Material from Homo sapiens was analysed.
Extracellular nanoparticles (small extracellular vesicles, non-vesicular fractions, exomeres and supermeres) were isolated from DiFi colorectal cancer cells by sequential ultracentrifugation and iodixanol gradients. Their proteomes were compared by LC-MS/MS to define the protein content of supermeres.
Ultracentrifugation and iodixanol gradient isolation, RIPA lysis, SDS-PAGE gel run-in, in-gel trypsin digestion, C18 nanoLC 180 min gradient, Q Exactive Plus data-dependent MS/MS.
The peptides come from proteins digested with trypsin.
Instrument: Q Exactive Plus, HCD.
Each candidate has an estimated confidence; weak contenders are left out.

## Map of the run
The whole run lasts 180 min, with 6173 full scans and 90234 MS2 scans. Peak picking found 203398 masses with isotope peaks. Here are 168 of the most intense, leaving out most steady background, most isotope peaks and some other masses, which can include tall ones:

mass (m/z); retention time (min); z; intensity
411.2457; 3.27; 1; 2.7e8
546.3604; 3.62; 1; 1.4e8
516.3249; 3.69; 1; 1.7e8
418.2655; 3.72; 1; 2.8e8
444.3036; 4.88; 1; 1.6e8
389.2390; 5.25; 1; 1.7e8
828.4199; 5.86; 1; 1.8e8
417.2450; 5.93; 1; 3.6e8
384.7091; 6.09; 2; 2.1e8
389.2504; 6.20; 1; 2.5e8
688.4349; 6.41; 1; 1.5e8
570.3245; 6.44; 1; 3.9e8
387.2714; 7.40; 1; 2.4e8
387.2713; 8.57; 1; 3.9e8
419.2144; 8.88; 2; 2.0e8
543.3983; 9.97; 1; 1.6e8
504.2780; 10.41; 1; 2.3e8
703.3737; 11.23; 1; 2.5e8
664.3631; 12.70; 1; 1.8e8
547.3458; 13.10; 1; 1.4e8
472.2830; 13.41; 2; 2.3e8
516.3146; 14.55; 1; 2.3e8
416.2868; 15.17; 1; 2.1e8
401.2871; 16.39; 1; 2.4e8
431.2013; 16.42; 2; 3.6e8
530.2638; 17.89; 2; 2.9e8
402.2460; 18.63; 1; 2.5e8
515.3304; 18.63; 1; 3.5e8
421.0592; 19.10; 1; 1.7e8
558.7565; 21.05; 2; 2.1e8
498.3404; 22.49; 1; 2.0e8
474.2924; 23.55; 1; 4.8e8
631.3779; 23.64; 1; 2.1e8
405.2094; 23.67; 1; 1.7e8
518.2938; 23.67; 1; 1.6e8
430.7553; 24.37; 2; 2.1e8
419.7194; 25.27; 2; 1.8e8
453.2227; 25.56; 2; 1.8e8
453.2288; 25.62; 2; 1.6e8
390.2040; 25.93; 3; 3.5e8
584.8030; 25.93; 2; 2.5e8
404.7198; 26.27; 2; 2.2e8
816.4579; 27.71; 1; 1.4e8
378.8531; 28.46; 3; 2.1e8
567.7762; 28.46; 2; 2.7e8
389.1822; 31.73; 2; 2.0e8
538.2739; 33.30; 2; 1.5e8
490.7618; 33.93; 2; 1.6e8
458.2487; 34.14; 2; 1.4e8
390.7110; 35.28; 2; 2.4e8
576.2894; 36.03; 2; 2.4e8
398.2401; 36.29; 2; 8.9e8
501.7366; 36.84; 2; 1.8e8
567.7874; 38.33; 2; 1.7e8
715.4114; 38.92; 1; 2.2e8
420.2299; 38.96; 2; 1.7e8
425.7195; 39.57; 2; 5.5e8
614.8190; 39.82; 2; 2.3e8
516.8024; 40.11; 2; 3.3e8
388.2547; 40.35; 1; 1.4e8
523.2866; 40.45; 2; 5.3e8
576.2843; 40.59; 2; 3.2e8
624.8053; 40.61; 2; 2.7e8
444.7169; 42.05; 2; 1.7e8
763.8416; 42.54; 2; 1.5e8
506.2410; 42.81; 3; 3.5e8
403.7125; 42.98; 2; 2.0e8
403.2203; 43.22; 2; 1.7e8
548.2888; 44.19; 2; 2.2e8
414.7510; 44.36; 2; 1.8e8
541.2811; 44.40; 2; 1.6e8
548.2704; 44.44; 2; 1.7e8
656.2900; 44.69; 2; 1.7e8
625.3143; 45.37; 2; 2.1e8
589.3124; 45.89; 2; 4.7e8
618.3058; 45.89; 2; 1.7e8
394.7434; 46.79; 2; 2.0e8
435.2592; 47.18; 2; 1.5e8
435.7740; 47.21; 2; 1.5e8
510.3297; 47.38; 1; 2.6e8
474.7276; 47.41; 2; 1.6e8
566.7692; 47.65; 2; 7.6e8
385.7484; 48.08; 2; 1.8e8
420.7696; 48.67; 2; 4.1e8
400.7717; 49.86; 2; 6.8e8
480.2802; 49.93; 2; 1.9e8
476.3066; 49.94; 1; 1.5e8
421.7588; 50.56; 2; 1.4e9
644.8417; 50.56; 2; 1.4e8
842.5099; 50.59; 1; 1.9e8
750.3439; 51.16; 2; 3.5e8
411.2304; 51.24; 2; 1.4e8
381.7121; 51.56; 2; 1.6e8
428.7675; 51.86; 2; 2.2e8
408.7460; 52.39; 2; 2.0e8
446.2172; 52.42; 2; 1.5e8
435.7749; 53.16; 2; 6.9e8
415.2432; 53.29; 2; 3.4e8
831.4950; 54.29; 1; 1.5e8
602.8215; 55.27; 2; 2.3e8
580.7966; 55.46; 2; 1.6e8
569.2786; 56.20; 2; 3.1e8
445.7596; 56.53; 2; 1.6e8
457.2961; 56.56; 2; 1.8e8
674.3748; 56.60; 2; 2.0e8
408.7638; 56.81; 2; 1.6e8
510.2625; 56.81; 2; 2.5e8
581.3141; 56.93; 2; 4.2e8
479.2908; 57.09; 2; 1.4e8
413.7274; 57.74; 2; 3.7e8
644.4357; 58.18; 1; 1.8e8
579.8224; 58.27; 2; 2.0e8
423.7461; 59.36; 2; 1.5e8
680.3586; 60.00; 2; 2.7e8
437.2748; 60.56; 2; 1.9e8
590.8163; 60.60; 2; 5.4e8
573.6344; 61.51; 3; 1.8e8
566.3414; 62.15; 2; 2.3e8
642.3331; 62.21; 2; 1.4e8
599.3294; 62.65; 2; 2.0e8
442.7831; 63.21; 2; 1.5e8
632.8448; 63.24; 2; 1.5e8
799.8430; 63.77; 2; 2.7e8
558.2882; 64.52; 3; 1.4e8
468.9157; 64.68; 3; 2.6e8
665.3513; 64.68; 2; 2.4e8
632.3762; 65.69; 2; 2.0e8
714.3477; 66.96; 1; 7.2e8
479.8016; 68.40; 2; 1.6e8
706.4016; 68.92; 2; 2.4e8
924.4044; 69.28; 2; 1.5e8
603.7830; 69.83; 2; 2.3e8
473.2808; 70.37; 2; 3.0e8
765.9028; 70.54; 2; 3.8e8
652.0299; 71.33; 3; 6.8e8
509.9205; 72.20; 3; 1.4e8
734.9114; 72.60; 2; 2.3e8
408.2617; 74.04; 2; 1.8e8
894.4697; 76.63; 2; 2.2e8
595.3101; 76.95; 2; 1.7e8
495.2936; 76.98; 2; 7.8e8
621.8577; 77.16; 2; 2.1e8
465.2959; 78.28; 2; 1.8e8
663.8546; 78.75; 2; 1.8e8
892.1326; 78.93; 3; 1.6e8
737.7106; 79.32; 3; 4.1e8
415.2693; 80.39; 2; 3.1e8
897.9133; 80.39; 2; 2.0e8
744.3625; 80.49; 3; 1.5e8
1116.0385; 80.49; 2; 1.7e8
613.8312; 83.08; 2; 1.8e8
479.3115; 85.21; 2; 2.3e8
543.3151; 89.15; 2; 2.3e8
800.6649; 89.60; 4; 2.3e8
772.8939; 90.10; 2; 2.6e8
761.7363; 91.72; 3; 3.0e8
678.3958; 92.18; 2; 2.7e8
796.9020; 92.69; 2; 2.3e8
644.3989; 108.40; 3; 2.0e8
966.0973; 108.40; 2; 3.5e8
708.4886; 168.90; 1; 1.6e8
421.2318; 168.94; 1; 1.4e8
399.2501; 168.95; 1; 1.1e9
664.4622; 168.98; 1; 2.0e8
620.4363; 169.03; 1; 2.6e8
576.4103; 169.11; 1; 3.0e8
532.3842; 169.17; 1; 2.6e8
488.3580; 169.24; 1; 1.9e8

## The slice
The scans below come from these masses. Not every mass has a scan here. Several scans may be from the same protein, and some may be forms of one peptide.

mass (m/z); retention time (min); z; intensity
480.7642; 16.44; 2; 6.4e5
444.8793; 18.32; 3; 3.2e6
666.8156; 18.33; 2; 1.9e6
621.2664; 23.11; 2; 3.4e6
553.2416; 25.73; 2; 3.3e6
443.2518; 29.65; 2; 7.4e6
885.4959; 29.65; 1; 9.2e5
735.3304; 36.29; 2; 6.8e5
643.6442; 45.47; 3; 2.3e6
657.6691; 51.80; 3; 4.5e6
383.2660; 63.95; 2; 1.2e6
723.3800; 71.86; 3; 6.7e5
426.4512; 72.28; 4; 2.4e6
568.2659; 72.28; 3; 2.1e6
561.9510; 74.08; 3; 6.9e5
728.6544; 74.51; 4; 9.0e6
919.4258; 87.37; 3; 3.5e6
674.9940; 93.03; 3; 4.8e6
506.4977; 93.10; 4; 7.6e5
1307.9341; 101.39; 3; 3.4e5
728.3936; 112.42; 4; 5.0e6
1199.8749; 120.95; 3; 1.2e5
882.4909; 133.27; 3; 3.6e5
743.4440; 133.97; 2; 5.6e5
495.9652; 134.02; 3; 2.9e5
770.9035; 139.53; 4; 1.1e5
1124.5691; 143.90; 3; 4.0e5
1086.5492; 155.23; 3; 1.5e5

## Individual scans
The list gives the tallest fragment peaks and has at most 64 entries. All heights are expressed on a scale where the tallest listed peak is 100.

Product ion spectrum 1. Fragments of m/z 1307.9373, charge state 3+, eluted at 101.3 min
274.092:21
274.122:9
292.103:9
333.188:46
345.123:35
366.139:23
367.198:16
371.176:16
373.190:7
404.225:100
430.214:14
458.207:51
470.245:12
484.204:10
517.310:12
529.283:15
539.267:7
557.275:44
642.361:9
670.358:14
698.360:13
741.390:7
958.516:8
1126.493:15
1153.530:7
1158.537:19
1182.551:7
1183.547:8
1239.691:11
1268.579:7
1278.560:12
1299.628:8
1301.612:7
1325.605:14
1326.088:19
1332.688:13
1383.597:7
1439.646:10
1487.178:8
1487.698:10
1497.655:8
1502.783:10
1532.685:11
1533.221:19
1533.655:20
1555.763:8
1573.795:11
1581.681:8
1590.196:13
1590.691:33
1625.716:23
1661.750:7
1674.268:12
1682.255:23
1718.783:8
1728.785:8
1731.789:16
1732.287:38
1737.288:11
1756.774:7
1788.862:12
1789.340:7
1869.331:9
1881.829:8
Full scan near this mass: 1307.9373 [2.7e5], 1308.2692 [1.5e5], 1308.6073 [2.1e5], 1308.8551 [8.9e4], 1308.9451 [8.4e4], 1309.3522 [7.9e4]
Top candidate: not identified

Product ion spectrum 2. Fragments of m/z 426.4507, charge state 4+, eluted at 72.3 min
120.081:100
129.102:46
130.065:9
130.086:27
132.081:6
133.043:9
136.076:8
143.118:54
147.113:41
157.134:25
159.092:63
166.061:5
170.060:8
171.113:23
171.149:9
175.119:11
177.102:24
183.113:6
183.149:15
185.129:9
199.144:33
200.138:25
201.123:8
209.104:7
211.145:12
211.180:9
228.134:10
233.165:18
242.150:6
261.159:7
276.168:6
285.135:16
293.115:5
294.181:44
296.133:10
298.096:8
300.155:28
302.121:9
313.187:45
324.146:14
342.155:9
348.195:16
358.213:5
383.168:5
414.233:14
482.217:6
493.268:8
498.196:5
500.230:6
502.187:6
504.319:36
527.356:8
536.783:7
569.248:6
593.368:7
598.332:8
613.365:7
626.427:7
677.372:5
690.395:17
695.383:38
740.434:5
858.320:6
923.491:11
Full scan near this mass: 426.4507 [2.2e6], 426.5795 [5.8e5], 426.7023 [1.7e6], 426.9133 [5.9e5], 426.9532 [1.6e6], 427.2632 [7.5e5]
Top candidate: GFHC[Carbamidomethyl]ESSAHWPIFK [almost certain]
From: Eukaryotic translation initiation factor 3 subunit B (EIF3B, P55884)
Assignments: {"120.081": "imm. F", "129.102": "y1-H2O", "130.086": "y1-NH3", "133.043": "imm. C(cam)", "147.113": "y1", "159.092": "imm. W", "177.102": "a2", "183.149": "int PI-CO", "209.104": "int AH", "211.145": "int PI", "233.165": "int IF-CO", "261.159": "int IF", "285.135": "int FH", "294.181": "y2", "296.133": "int SAH", "298.096": "int HC[Carbamidomethyl]", "324.146": "b3-H2O", "342.155": "b3", "358.213": "int PIF", "383.168": "int SSAH", "414.233": "y6++", "482.217": "int SAHW", "493.268": "y8++", "498.196": "b9-H2O++", "500.230": "y12+++", "502.187": "b4", "504.319": "y4", "536.783": "y9++", "690.395": "y5", "858.320": "b8-H2O"}

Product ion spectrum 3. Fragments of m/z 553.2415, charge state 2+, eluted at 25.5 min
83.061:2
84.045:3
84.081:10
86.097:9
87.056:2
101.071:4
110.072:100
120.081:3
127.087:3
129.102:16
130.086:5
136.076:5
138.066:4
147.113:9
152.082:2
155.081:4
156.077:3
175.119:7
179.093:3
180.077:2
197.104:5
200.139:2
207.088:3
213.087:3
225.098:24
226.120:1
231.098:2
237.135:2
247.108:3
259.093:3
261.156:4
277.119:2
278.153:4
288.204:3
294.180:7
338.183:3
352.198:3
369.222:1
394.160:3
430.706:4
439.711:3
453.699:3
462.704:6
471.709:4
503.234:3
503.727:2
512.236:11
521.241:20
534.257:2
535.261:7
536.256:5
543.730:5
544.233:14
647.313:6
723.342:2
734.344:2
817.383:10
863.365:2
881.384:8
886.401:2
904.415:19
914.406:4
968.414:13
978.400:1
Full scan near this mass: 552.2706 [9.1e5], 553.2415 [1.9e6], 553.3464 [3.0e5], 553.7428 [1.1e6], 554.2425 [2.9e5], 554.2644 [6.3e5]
Top candidate: HSSM[Oxidation]PRPDY [almost certain]
From: Mucin-13 (MUC13, Q9H3R2)
Assignments: {"110.072": "imm. H", "136.076": "imm. Y", "197.104": "a2", "207.088": "b2-H2O", "213.087": "int PD", "225.098": "b2", "394.160": "y3", "453.699": "b8-H2O++", "462.704": "b8++", "521.241": "precursor-CH4SO++", "544.233": "precursor-H2O++", "647.313": "y5", "817.383": "y7-CH4SO", "863.365": "y7-H2O", "881.384": "y7", "904.415": "y8-CH4SO", "968.414": "y8"}

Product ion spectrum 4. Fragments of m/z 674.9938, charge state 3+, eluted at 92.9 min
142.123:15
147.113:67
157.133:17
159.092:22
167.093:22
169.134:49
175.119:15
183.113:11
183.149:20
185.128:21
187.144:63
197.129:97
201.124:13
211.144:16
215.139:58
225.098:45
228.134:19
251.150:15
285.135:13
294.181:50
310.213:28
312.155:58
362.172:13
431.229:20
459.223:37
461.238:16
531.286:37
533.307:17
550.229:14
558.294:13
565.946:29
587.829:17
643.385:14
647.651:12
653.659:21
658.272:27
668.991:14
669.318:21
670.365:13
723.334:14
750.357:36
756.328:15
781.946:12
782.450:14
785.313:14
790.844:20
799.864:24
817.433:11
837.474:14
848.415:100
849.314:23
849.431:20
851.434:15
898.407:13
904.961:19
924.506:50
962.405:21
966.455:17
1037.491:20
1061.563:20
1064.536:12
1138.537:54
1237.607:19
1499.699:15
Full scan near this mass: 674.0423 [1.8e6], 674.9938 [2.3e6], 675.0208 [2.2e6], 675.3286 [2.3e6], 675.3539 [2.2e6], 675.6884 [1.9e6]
Top candidate: HSM[Oxidation]AYQDLHSEITSLFK [almost certain]
From: Mucin-13 (MUC13, Q9H3R2)
Assignments: {"147.113": "y1", "225.098": "b2", "294.181": "y2", "531.286": "y9++", "587.829": "y10++", "653.659": "precursor-CH4SO+++", "658.272": "b11++", "668.991": "precursor-H2O+++", "669.318": "precursor-NH3+++", "756.328": "b13-H2O++", "837.474": "y7", "849.314": "b7", "898.407": "b8-CH4SO", "924.506": "y8", "962.405": "b8", "1061.563": "y9"}
Probable second peptide in the scan: ITLPVDFVTADKFDENAK, 3+, precursor 675.02. Ions: b2 215.139, y4 461.238, y6 723.334, y8 966.455, y9 1037.491, y10 1138.537, y11 1237.607, y13 1499.699

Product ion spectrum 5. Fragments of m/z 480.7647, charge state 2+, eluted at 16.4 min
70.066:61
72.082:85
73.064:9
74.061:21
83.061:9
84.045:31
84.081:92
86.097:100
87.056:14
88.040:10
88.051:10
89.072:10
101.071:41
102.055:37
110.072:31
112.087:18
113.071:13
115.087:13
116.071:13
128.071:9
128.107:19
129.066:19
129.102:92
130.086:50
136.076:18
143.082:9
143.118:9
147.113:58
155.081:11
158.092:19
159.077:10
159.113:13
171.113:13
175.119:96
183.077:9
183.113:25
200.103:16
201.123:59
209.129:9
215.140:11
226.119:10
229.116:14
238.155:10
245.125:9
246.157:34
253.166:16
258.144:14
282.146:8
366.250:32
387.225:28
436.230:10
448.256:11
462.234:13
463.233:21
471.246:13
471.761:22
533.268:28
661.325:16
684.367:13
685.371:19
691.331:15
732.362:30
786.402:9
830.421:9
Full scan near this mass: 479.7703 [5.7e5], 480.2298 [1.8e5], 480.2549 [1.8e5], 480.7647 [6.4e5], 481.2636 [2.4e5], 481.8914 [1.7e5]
Top candidate: IRNESVSR [highly likely]
From: Xylulose kinase (XYLB, O75191)
Assignments: {"72.082": "imm. V", "84.045": "imm. E-H2O", "86.097": "imm. L/I", "87.056": "imm. N", "102.055": "imm. E", "112.087": "imm. R-NH3", "158.092": "y1-NH3", "175.119": "y1", "245.125": "y2-NH3", "253.166": "b2-NH3", "448.256": "y4", "471.761": "precursor-H2O++", "691.331": "y6", "786.402": "b7", "830.421": "y7-NH3"}

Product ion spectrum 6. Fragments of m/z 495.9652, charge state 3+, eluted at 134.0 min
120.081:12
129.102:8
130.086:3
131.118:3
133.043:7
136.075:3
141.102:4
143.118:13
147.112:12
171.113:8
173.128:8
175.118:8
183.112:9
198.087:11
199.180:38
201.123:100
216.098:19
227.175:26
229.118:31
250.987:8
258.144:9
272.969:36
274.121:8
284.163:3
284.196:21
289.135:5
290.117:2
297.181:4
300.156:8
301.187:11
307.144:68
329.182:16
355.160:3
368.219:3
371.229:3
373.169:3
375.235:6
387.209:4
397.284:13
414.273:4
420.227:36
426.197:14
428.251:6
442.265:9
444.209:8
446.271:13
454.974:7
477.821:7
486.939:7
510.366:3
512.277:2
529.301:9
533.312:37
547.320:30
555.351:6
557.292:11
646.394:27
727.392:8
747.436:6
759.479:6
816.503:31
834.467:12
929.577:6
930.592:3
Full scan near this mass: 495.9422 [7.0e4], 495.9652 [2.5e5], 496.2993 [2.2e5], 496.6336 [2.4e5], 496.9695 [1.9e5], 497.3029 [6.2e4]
Top candidate: DIASGLIGLLLIC[Carbamidomethyl]K [almost certain]
From: Coagulation factor V (F5, P12259)
Assignments: {"129.102": "y1-H2O", "130.086": "y1-NH3", "133.043": "imm. C(cam)", "143.118": "int GL-CO", "147.112": "y1", "171.113": "int GL", "198.087": "int ASG-H2O", "201.123": "a2", "216.098": "int ASG", "229.118": "b2", "258.144": "int SGL", "274.121": "int IC[Carbamidomethyl]", "284.196": "int GLI", "289.135": "y2-H2O", "290.117": "y2-NH3", "300.156": "b3", "307.144": "y2", "329.182": "int IASG", "371.229": "int SGLI", "387.209": "int LIC[Carbamidomethyl]", "420.227": "y3", "426.197": "b5-H2O", "444.209": "b5", "529.301": "a6", "533.312": "y4", "557.292": "b6", "646.394": "y5", "727.392": "b8", "759.479": "y6", "816.503": "y7", "929.577": "y8"}
Probable second peptide in the scan: LISQIVSSITASLR, 3+, precursor 496.64. Ions: y1 175.118, b2 227.175, y3 375.235, b4 442.265, y4 446.271, y5 547.320, b5 555.351, y7 747.436, y8 834.467

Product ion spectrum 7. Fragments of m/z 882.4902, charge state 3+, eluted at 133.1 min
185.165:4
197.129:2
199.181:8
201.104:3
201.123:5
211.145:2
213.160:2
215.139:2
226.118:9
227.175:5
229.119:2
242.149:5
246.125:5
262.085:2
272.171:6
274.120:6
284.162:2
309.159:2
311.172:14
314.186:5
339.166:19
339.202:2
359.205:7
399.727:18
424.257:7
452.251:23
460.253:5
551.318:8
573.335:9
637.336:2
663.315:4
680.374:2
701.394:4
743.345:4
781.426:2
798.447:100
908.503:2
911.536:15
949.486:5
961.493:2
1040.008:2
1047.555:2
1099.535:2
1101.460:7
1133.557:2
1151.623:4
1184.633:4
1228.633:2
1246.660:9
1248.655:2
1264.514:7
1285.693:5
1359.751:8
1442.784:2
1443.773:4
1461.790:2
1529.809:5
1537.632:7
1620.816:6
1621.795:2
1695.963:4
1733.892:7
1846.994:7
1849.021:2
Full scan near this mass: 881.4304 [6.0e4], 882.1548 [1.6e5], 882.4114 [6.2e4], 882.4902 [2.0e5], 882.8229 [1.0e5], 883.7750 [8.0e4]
Top candidate: no confident match

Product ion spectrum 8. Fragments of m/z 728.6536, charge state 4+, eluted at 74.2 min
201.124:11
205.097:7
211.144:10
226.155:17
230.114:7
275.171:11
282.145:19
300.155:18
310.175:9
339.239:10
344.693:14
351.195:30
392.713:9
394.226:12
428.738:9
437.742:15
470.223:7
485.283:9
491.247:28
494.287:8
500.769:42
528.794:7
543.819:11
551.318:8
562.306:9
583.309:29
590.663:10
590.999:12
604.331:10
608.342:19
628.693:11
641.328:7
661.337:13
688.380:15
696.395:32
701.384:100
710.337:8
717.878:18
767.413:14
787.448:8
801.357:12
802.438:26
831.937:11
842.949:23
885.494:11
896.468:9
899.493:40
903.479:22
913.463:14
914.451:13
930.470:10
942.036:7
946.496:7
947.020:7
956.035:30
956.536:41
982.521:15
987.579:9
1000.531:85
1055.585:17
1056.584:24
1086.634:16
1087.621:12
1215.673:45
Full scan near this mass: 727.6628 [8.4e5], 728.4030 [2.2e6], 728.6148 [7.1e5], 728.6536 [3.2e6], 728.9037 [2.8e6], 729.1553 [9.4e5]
Top candidate: KPLPDHVSIVEPKDEILPTTPISEQK picked at isotope +1 [highly likely]
From: Small ribosomal subunit protein uS3 (RPS3, P23396)
Assignments: {"201.124": "int SI", "211.144": "int PL", "226.155": "b2", "275.171": "y2", "282.145": "int PTT-H2O", "300.155": "int PTT", "339.239": "b3", "344.693": "b6++", "351.195": "y6++", "392.713": "y7-H2O++", "394.226": "b7++", "428.738": "b8-H2O++", "437.742": "b8++", "470.223": "int EPKD", "485.283": "b9-H2O++", "491.247": "y4", "494.287": "b9++", "500.769": "y9++", "543.819": "b10++", "551.318": "b5", "562.306": "b15+++", "583.309": "int PKDEI", "604.331": "y5", "608.342": "b11++", "688.380": "b6", "696.395": "int PKDEIL", "701.384": "y6", "787.448": "b7", "802.438": "y7", "842.949": "b15++", "899.493": "b16++", "903.479": "y8", "956.035": "b17++", "956.536": "b17++ 13C", "982.521": "y9-H2O", "1000.531": "y9", "1086.634": "b10", "1215.673": "b11"}

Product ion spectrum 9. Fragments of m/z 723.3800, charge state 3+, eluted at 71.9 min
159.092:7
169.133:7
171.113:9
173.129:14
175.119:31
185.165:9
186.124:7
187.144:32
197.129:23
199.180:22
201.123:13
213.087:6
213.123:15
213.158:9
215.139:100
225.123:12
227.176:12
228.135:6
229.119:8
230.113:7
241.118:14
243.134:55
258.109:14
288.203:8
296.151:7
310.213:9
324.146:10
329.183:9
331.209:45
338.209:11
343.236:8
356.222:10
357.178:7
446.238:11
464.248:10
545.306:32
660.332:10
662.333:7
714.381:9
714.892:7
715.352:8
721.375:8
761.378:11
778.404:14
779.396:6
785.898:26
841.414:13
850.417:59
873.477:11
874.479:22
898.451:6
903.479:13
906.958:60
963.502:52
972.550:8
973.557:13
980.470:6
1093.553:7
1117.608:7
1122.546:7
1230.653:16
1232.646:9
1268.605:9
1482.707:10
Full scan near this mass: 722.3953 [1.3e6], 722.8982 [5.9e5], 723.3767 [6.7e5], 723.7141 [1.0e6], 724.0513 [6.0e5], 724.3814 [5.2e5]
Top candidate: EIIIEERPGQELTDVN[Deamidated]GVR [almost certain]
From: Methylthioribose-1-phosphate isomerase (MRI1, Q9BV20)
Assignments: {"175.119": "y1", "199.180": "int II-CO", "215.139": "a2", "225.123": "b2-H2O", "227.176": "int II", "230.113": "int QE-CO", "243.134": "b2", "258.109": "int QE", "331.209": "y3", "338.209": "b3-H2O", "356.222": "b3", "446.238": "y4", "545.306": "y5", "660.332": "y6", "721.375": "y13++", "761.378": "y7", "785.898": "y14++", "841.414": "y15-H2O++", "850.417": "y15++", "898.451": "y16-NH3++", "906.958": "y16++", "963.502": "y17++", "1268.605": "y12-NH3"}

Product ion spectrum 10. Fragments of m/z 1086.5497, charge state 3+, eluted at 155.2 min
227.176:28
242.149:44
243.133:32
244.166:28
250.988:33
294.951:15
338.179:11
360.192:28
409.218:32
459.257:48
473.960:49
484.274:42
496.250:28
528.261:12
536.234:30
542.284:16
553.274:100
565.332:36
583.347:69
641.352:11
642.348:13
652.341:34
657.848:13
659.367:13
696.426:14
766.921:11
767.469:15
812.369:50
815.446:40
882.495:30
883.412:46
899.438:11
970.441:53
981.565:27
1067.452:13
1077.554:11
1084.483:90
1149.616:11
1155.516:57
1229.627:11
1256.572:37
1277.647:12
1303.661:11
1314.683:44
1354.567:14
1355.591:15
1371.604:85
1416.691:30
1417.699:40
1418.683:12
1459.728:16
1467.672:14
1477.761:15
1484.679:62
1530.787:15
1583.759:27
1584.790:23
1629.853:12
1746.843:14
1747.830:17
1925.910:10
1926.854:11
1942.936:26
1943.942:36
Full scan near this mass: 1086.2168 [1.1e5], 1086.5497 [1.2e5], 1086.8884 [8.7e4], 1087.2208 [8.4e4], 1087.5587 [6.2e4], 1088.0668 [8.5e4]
Top candidate: EILQVLADVFDAPVYVIDTANSAC[Carbamidomethyl]VGSAYR picked at isotope +1 [almost certain]
From: Xylulose kinase (XYLB, O75191)
Assignments: {"227.176": "int IL", "242.149": "int LQ", "243.133": "b2", "338.179": "y2", "360.192": "int PVY", "409.218": "y3", "459.257": "int PVYV", "484.274": "b4", "496.250": "y4", "553.274": "y5", "565.332": "b5-H2O", "583.347": "b5", "652.341": "y6", "696.426": "b6", "767.469": "b7", "812.369": "y7", "882.495": "b8", "883.412": "y8", "970.441": "y9", "981.565": "b9", "1067.452": "y10-NH3", "1084.483": "y10", "1155.516": "y11", "1256.572": "y12", "1314.683": "b12", "1354.567": "y13-NH3", "1371.604": "y13", "1467.672": "y14-NH3", "1484.679": "y14", "1583.759": "y15", "1746.843": "y16", "1925.910": "y18-NH3", "1942.936": "y18", "1943.942": "y18 13C"}

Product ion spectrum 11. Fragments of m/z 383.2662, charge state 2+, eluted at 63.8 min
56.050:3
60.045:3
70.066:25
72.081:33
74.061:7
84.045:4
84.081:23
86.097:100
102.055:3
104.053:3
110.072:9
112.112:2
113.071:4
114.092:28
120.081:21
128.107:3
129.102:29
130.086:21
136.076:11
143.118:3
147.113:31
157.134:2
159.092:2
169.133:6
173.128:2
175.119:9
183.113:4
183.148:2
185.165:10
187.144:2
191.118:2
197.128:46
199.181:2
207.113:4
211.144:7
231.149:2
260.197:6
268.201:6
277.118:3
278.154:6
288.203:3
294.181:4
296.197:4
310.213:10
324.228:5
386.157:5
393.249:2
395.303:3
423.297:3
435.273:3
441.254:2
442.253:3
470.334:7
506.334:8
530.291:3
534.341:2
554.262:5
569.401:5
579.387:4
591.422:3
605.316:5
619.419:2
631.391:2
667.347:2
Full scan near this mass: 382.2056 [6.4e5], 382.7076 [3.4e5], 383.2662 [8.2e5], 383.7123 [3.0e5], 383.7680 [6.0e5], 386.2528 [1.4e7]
Top candidate: [Delta:H(2)C(2)]-GLVLLPK [more likely than not] or VPVLIPK [less likely] or [Delta:H(2)C(2)]-GLVLPLK [less likely]
From: Coronin-7 (CORO7, P57737), if the peptide is right
Assignments for the first candidate: {"56.050": "a1", "70.066": "imm. P", "72.081": "imm. V", "84.045": "b1", "84.081": "imm. K-NH3", "86.097": "imm. L/I", "129.102": "y1-H2O", "130.086": "y1-NH3", "147.113": "y1", "169.133": "a2", "183.148": "int LP-CO", "197.128": "b2", "211.144": "int LP", "268.201": "a3", "296.197": "b3", "324.228": "int LLP", "423.297": "int VLLP", "470.334": "y4", "569.401": "y5", "591.422": "a6", "619.419": "b6"}

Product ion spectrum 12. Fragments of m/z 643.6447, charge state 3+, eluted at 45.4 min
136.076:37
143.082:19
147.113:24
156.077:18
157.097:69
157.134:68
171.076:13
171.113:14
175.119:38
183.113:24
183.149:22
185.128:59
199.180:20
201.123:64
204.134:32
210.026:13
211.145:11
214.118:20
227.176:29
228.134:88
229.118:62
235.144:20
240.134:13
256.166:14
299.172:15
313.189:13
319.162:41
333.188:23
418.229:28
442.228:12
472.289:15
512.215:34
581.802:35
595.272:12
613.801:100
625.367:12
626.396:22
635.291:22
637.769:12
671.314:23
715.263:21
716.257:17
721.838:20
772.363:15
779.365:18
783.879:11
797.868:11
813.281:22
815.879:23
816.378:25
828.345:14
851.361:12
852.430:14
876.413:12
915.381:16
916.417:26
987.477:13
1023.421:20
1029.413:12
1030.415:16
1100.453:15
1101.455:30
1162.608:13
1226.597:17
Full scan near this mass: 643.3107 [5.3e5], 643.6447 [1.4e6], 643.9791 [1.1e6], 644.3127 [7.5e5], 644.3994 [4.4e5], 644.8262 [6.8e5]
Top candidate: GVAASTTDPAAAHAM[Oxidation]LDSAR [almost certain]
From: Talin-2 (TLN2, Q9Y4G6)
Assignments: {"157.097": "b2", "175.119": "y1", "214.118": "int AAA", "228.134": "b3", "240.134": "int PAA", "299.172": "b4", "333.188": "y3", "581.802": "y12-CH4SO++", "613.801": "y12++", "671.314": "y13++", "721.838": "y14++", "772.363": "y15++", "783.879": "y16-CH4SO++", "815.879": "y16++", "816.378": "y16++ 13C", "852.430": "y8-CH4SO", "987.477": "y9", "1226.597": "y12"}

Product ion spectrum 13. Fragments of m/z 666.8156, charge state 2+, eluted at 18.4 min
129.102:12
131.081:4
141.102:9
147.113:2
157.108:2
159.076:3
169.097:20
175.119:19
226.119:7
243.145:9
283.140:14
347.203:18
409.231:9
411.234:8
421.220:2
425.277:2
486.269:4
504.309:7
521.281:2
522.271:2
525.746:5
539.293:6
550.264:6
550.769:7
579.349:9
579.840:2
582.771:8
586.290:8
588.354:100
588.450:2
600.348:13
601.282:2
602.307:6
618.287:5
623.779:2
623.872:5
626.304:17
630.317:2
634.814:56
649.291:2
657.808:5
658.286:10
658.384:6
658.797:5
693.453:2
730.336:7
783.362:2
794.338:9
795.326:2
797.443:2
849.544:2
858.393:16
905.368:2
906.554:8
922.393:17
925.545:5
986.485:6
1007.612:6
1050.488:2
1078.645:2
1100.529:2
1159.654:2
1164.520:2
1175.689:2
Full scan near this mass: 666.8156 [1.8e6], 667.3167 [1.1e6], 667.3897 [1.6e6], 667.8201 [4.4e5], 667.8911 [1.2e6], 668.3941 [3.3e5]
Top candidate: PANKQEDEVM[Oxidation]R [almost certain]
From: Actin-related protein 2/3 complex subunit 3 (ARPC3, O15145)
Assignments: {"141.102": "a2", "157.108": "y1-H2O", "169.097": "b2", "175.119": "y1", "283.140": "b3", "411.234": "b4", "421.220": "y3", "486.269": "y4-CH4SO", "521.281": "b5-H2O", "522.271": "b5-NH3", "525.746": "y8++", "539.293": "b5", "550.264": "y4", "550.769": "y9-CH4SO++", "582.771": "y9++", "586.290": "y10-CH4SO++", "618.287": "y10++", "634.814": "precursor-CH4SO++", "657.808": "precursor-H2O++", "730.336": "y6-CH4SO", "783.362": "b7", "794.338": "y6", "858.393": "y7-CH4SO", "905.368": "y7-NH3", "922.393": "y7", "986.485": "y8-CH4SO", "1050.488": "y8", "1100.529": "y9-CH4SO", "1164.520": "y9"}

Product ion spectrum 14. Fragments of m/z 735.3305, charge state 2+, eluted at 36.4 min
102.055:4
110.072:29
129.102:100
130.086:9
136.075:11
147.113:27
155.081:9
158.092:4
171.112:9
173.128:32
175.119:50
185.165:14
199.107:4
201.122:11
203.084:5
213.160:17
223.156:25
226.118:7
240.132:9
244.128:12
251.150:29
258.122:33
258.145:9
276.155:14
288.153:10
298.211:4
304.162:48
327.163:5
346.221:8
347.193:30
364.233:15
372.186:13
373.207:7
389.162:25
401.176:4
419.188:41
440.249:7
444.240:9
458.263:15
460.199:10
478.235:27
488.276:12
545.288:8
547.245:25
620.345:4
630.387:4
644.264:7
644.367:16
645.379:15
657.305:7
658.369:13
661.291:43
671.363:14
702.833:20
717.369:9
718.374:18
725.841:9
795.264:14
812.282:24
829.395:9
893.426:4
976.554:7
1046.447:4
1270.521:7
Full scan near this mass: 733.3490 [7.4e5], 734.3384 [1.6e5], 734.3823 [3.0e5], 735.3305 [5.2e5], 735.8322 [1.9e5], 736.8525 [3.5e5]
Top candidate: SIKDTIC[Trioxidation]NQDER [highly likely]
From: Coronin-1C (CORO1C, Q9ULV4)
Assignments: {"102.055": "imm. E", "158.092": "y1-NH3", "173.128": "a2", "175.119": "y1", "201.122": "b2", "304.162": "y2", "401.176": "y3-H2O", "419.188": "y3", "444.240": "b4", "458.263": "int IKDT", "545.288": "b5", "547.245": "y4", "644.264": "y5-NH3", "658.369": "b6", "661.291": "y5", "795.264": "y6-NH3", "812.282": "y6"}

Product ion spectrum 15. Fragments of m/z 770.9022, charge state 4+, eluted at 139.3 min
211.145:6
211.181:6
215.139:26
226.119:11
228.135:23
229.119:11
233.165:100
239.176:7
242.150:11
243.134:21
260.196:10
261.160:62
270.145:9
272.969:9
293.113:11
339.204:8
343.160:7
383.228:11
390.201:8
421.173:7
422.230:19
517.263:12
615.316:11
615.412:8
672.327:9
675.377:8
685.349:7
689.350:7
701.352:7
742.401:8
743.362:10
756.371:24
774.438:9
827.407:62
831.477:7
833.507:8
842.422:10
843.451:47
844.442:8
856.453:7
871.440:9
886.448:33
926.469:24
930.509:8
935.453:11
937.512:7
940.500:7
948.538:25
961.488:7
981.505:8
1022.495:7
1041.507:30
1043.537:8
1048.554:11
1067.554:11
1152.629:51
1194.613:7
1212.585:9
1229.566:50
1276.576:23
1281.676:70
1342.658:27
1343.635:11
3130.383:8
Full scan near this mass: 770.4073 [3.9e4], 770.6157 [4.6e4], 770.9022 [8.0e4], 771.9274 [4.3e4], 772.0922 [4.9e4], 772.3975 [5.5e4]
Top candidate: LTAFELVYEQIPATLITDSMVAAAM[Oxidation]AHR picked at isotope +2 [highly likely]
From: Methylthioribose-1-phosphate isomerase (MRI1, Q9BV20)
Assignments: {"215.139": "b2", "672.327": "y6", "675.377": "b6", "743.362": "y7", "774.438": "b7", "842.422": "y8", "886.448": "y17++", "937.512": "b8", "1048.554": "b9-H2O", "1194.613": "b10", "1212.585": "y12-CH4SO", "1276.576": "y12"}

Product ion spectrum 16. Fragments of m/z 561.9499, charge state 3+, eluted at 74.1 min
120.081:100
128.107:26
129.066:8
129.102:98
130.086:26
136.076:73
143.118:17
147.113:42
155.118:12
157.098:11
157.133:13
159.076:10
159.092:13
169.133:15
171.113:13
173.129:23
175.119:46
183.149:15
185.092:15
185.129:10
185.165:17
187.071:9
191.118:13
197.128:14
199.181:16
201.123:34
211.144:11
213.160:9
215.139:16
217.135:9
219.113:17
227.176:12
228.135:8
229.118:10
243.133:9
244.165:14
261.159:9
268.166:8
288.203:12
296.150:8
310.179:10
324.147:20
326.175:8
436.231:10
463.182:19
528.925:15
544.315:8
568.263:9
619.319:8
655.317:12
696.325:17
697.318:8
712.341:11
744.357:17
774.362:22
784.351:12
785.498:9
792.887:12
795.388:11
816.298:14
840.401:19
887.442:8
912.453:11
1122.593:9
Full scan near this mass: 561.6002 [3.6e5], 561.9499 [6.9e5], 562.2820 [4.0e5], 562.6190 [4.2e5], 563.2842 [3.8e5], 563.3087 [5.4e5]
Top candidate: VPSYDPLKMDEVYK [almost certain]
From: 5'-nucleotidase (NT5E, P21589)
Assignments: {"129.102": "y1-H2O", "130.086": "y1-NH3", "136.076": "imm. Y", "147.113": "y1", "169.133": "a2", "197.128": "b2", "310.179": "y2", "326.175": "int DPL", "463.182": "int PSYD", "528.925": "y13+++", "619.319": "y10++", "744.357": "y12++", "784.351": "y6", "792.887": "y13++", "912.453": "y7", "1122.593": "y9"}

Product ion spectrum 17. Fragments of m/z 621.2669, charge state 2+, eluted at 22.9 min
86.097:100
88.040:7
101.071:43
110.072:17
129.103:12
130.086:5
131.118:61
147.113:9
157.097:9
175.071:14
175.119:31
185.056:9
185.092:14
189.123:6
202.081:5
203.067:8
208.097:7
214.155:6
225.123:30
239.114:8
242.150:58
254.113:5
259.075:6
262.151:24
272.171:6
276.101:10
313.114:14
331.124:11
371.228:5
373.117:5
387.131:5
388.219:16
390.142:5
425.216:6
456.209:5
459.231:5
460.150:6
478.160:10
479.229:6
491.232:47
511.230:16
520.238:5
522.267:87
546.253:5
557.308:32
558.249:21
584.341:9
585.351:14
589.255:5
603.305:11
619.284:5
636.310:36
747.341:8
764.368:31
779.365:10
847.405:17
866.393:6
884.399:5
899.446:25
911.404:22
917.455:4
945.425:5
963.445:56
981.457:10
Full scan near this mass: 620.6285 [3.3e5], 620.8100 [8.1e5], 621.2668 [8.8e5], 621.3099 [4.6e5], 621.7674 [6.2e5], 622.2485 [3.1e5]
Top candidate: DSQM[Oxidation]QNPYSR [almost certain]
From: Mucin-13 (MUC13, Q9H3R2)
Assignments: {"88.040": "a1", "101.071": "imm. Q", "175.071": "a2", "175.119": "y1", "185.056": "b2-H2O", "203.067": "b2", "262.151": "y2", "313.114": "b3-H2O", "331.124": "b3", "390.142": "int M[Oxidation]QN", "425.216": "y3", "456.209": "y7++", "460.150": "b4-H2O", "478.160": "b4", "511.230": "y8-H2O++", "520.238": "y8++", "522.267": "y4", "619.284": "y5-NH3", "636.310": "y5", "747.341": "y6-NH3", "764.368": "y6", "847.405": "y7-CH4SO", "911.404": "y7"}

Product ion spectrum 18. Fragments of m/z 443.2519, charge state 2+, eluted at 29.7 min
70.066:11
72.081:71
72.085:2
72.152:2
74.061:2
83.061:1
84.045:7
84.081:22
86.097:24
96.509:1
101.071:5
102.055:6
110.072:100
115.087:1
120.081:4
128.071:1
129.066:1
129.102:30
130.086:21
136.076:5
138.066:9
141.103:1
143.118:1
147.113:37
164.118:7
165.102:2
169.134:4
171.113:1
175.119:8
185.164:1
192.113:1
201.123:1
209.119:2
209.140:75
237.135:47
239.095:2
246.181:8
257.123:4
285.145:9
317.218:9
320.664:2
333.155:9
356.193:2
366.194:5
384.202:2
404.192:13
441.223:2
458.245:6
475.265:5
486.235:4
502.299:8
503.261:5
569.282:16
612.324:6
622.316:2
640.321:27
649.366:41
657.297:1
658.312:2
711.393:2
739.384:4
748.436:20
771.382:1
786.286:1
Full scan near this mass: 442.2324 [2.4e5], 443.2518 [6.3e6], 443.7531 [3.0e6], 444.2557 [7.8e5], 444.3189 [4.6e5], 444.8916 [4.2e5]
Top candidate: HVFGQAVK [almost certain]
From: Coronin-1C (CORO1C, Q9ULV4)
Assignments: {"72.081": "imm. V", "84.045": "imm. Q-NH3", "84.081": "imm. K-NH3", "101.071": "imm. Q", "110.072": "imm. H", "120.081": "imm. F", "129.102": "y1-H2O", "130.086": "y1-NH3", "143.118": "int AV-CO", "147.113": "y1", "171.113": "int AV", "209.140": "a2", "237.135": "b2", "246.181": "y2", "257.123": "int GQA", "285.145": "b5++", "317.218": "y3", "320.664": "b6++", "333.155": "int FGQ", "356.193": "int GQAV", "366.194": "b3-H2O", "384.202": "b3", "404.192": "int FGQA", "441.223": "b4", "502.299": "y5", "569.282": "b5", "612.324": "a6", "640.321": "b6", "649.366": "y6", "711.393": "a7", "739.384": "b7", "748.436": "y7"}

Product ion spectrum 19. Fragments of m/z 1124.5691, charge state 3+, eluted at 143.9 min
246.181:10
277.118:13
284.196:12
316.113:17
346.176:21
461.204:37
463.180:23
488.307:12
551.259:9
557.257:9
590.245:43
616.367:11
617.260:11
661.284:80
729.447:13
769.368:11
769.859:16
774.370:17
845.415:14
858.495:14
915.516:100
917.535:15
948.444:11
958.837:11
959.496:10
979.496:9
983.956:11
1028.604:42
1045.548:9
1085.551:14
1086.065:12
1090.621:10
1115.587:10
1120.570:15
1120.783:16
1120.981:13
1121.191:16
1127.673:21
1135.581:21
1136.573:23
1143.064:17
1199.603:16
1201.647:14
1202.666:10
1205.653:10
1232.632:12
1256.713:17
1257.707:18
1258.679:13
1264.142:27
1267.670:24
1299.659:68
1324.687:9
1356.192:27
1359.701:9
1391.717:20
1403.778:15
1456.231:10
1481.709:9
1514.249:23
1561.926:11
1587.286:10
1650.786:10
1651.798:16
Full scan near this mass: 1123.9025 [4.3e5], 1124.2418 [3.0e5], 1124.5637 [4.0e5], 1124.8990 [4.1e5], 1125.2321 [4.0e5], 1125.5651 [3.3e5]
Top candidate: [Delta:H(2)C(2)]-TAFDEAIAELDTLNEESYKDSTLIM[Oxidation]QLLR [about even]
From: 14-3-3 protein beta/alpha (YWHAB, P31946), if the peptide is right
Assignments: {"316.113": "int DEA", "346.176": "b3", "461.204": "b4", "463.180": "int AFDE", "590.245": "b5", "661.284": "b6", "774.370": "b7", "845.415": "b8", "1085.551": "y18++", "1090.621": "y9", "1143.064": "y19++", "1199.603": "y20++", "1205.653": "y10", "1264.142": "y21++", "1299.659": "y22++", "1356.192": "y23++", "1391.717": "y24++", "1456.231": "y25++", "1587.286": "y27++"}

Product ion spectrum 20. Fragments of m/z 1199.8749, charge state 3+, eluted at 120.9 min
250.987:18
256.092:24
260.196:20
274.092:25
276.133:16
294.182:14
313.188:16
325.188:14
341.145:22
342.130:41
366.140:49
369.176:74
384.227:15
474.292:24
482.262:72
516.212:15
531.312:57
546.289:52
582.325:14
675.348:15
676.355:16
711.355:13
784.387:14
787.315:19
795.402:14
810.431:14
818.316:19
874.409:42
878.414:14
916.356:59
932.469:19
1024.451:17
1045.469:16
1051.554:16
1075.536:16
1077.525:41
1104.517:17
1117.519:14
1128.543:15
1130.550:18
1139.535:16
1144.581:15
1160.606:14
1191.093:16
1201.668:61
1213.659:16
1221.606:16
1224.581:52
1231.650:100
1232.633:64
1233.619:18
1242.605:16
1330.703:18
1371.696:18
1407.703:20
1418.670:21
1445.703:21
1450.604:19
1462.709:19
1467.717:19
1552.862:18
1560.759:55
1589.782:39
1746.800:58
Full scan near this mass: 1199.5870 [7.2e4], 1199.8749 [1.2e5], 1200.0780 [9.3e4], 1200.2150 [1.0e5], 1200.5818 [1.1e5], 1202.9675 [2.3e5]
Top candidate: ALEN[Deamidated]GDADEPSFSDPEDFVDDVSEEELLGDVLK picked at isotope +1 [highly likely]
From: Eukaryotic translation initiation factor 3 subunit B (EIF3B, P55884)
Assignments: {"260.196": "y2", "342.130": "int DEP", "474.292": "y4", "531.312": "y5", "787.315": "b8", "916.356": "b9", "1231.650": "y11", "1330.703": "y12", "1560.759": "y14"}

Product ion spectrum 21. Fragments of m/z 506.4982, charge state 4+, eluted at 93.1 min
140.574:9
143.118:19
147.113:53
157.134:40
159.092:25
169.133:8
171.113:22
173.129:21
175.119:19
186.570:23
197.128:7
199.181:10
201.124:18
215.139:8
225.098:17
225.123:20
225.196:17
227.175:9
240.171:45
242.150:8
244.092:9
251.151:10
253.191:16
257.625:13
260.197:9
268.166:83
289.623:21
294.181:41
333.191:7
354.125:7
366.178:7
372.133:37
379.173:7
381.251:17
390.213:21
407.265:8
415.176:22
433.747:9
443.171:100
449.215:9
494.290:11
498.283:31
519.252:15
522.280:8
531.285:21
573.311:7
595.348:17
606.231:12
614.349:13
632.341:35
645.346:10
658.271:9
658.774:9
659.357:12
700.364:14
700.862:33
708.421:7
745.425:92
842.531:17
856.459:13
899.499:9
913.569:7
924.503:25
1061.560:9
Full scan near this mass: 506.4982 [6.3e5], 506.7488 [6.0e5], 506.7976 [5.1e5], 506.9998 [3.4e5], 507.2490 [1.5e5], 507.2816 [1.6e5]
Same neutral mass as scan 4, in a different charge state and at about the same time. The peaks in common include that scan's b2, b11++, y1, y2, y8, y9 and y9++.
Top candidate: HSM[Oxidation]AYQDLHSEITSLFK [almost certain]
From: Mucin-13 (MUC13, Q9H3R2)
Assignments: {"147.113": "y1", "186.570": "b3++", "225.098": "b2", "294.181": "y2", "354.125": "b3-H2O", "366.178": "int DLH", "372.133": "b3", "379.173": "b4-CH4SO", "407.265": "y3", "415.176": "a4", "443.171": "b4", "522.280": "y9-H2O++", "531.285": "y9++", "595.348": "y5", "606.231": "b5", "645.346": "y11++", "658.271": "b11++", "658.774": "b11++ 13C", "700.364": "y12-H2O++", "700.862": "y12-NH3++", "924.503": "y8", "1061.560": "y9"}

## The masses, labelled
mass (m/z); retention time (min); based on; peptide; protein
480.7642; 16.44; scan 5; IRNESVSR; XYLB
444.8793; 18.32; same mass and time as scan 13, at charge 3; PANKQEDEVM[Oxidation]R; ARPC3
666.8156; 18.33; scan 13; PANKQEDEVM[Oxidation]R; ARPC3
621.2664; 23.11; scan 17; DSQM[Oxidation]QNPYSR; MUC13
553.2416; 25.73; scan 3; HSSM[Oxidation]PRPDY; MUC13
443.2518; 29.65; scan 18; HVFGQAVK; CORO1C
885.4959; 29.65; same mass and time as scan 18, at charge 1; HVFGQAVK; CORO1C
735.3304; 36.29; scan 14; SIKDTIC[Trioxidation]NQDER; CORO1C
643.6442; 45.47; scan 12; GVAASTTDPAAAHAM[Oxidation]LDSAR; TLN2
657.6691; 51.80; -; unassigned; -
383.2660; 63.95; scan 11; [Delta:H(2)C(2)]-GLVLLPK (uncertain); CORO7, if the peptide is right
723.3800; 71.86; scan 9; EIIIEERPGQELTDVN[Deamidated]GVR; MRI1
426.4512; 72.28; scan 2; GFHC[Carbamidomethyl]ESSAHWPIFK; EIF3B
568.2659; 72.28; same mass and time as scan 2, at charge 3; GFHC[Carbamidomethyl]ESSAHWPIFK; EIF3B
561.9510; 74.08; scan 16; VPSYDPLKMDEVYK; NT5E
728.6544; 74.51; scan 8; KPLPDHVSIVEPKDEILPTTPISEQK picked at isotope +1; RPS3
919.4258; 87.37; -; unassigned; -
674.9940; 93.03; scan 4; HSM[Oxidation]AYQDLHSEITSLFK; MUC13
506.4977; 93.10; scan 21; HSM[Oxidation]AYQDLHSEITSLFK; MUC13
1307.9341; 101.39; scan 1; unassigned; -
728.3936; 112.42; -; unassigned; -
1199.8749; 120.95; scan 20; ALEN[Deamidated]GDADEPSFSDPEDFVDDVSEEELLGDVLK picked at isotope +1; EIF3B
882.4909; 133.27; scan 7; unassigned; -
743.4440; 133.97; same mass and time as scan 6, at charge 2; DIASGLIGLLLIC[Carbamidomethyl]K; F5
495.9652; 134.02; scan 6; DIASGLIGLLLIC[Carbamidomethyl]K; F5
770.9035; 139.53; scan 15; LTAFELVYEQIPATLITDSMVAAAM[Oxidation]AHR picked at isotope +2; MRI1
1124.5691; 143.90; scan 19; [Delta:H(2)C(2)]-TAFDEAIAELDTLNEESYKDSTLIM[Oxidation]QLLR (only a guess); YWHAB, if the peptide is right
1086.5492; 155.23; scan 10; EILQVLADVFDAPVYVIDTANSAC[Carbamidomethyl]VGSAYR picked at isotope +1; XYLB

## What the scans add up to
- Scans 2 and 20: 2 peptides of Eukaryotic translation initiation factor 3 subunit B (EIF3B, P55884). These scans cover residues 142-174 and 417-430 of its 814 residues.
- Scans 3, 4, 17 and 21: 3 peptides of Mucin-13 (MUC13, Q9H3R2). These scans cover residues 234-250 and 494-512 of its 512 residues.
- Scans 5 and 10: 2 peptides of Xylulose kinase (XYLB, O75191). These scans cover residues 346-353 and 447-476 of its 536 residues.
- Scans 9 and 15: 2 peptides of Methylthioribose-1-phosphate isomerase (MRI1, Q9BV20). These scans cover residues 211-238 and 294-312 of its 369 residues.
- Scans 14 and 18: 2 peptides of Coronin-1C (CORO1C, Q9ULV4). These scans cover residues 12-19 and 450-461 of its 474 residues.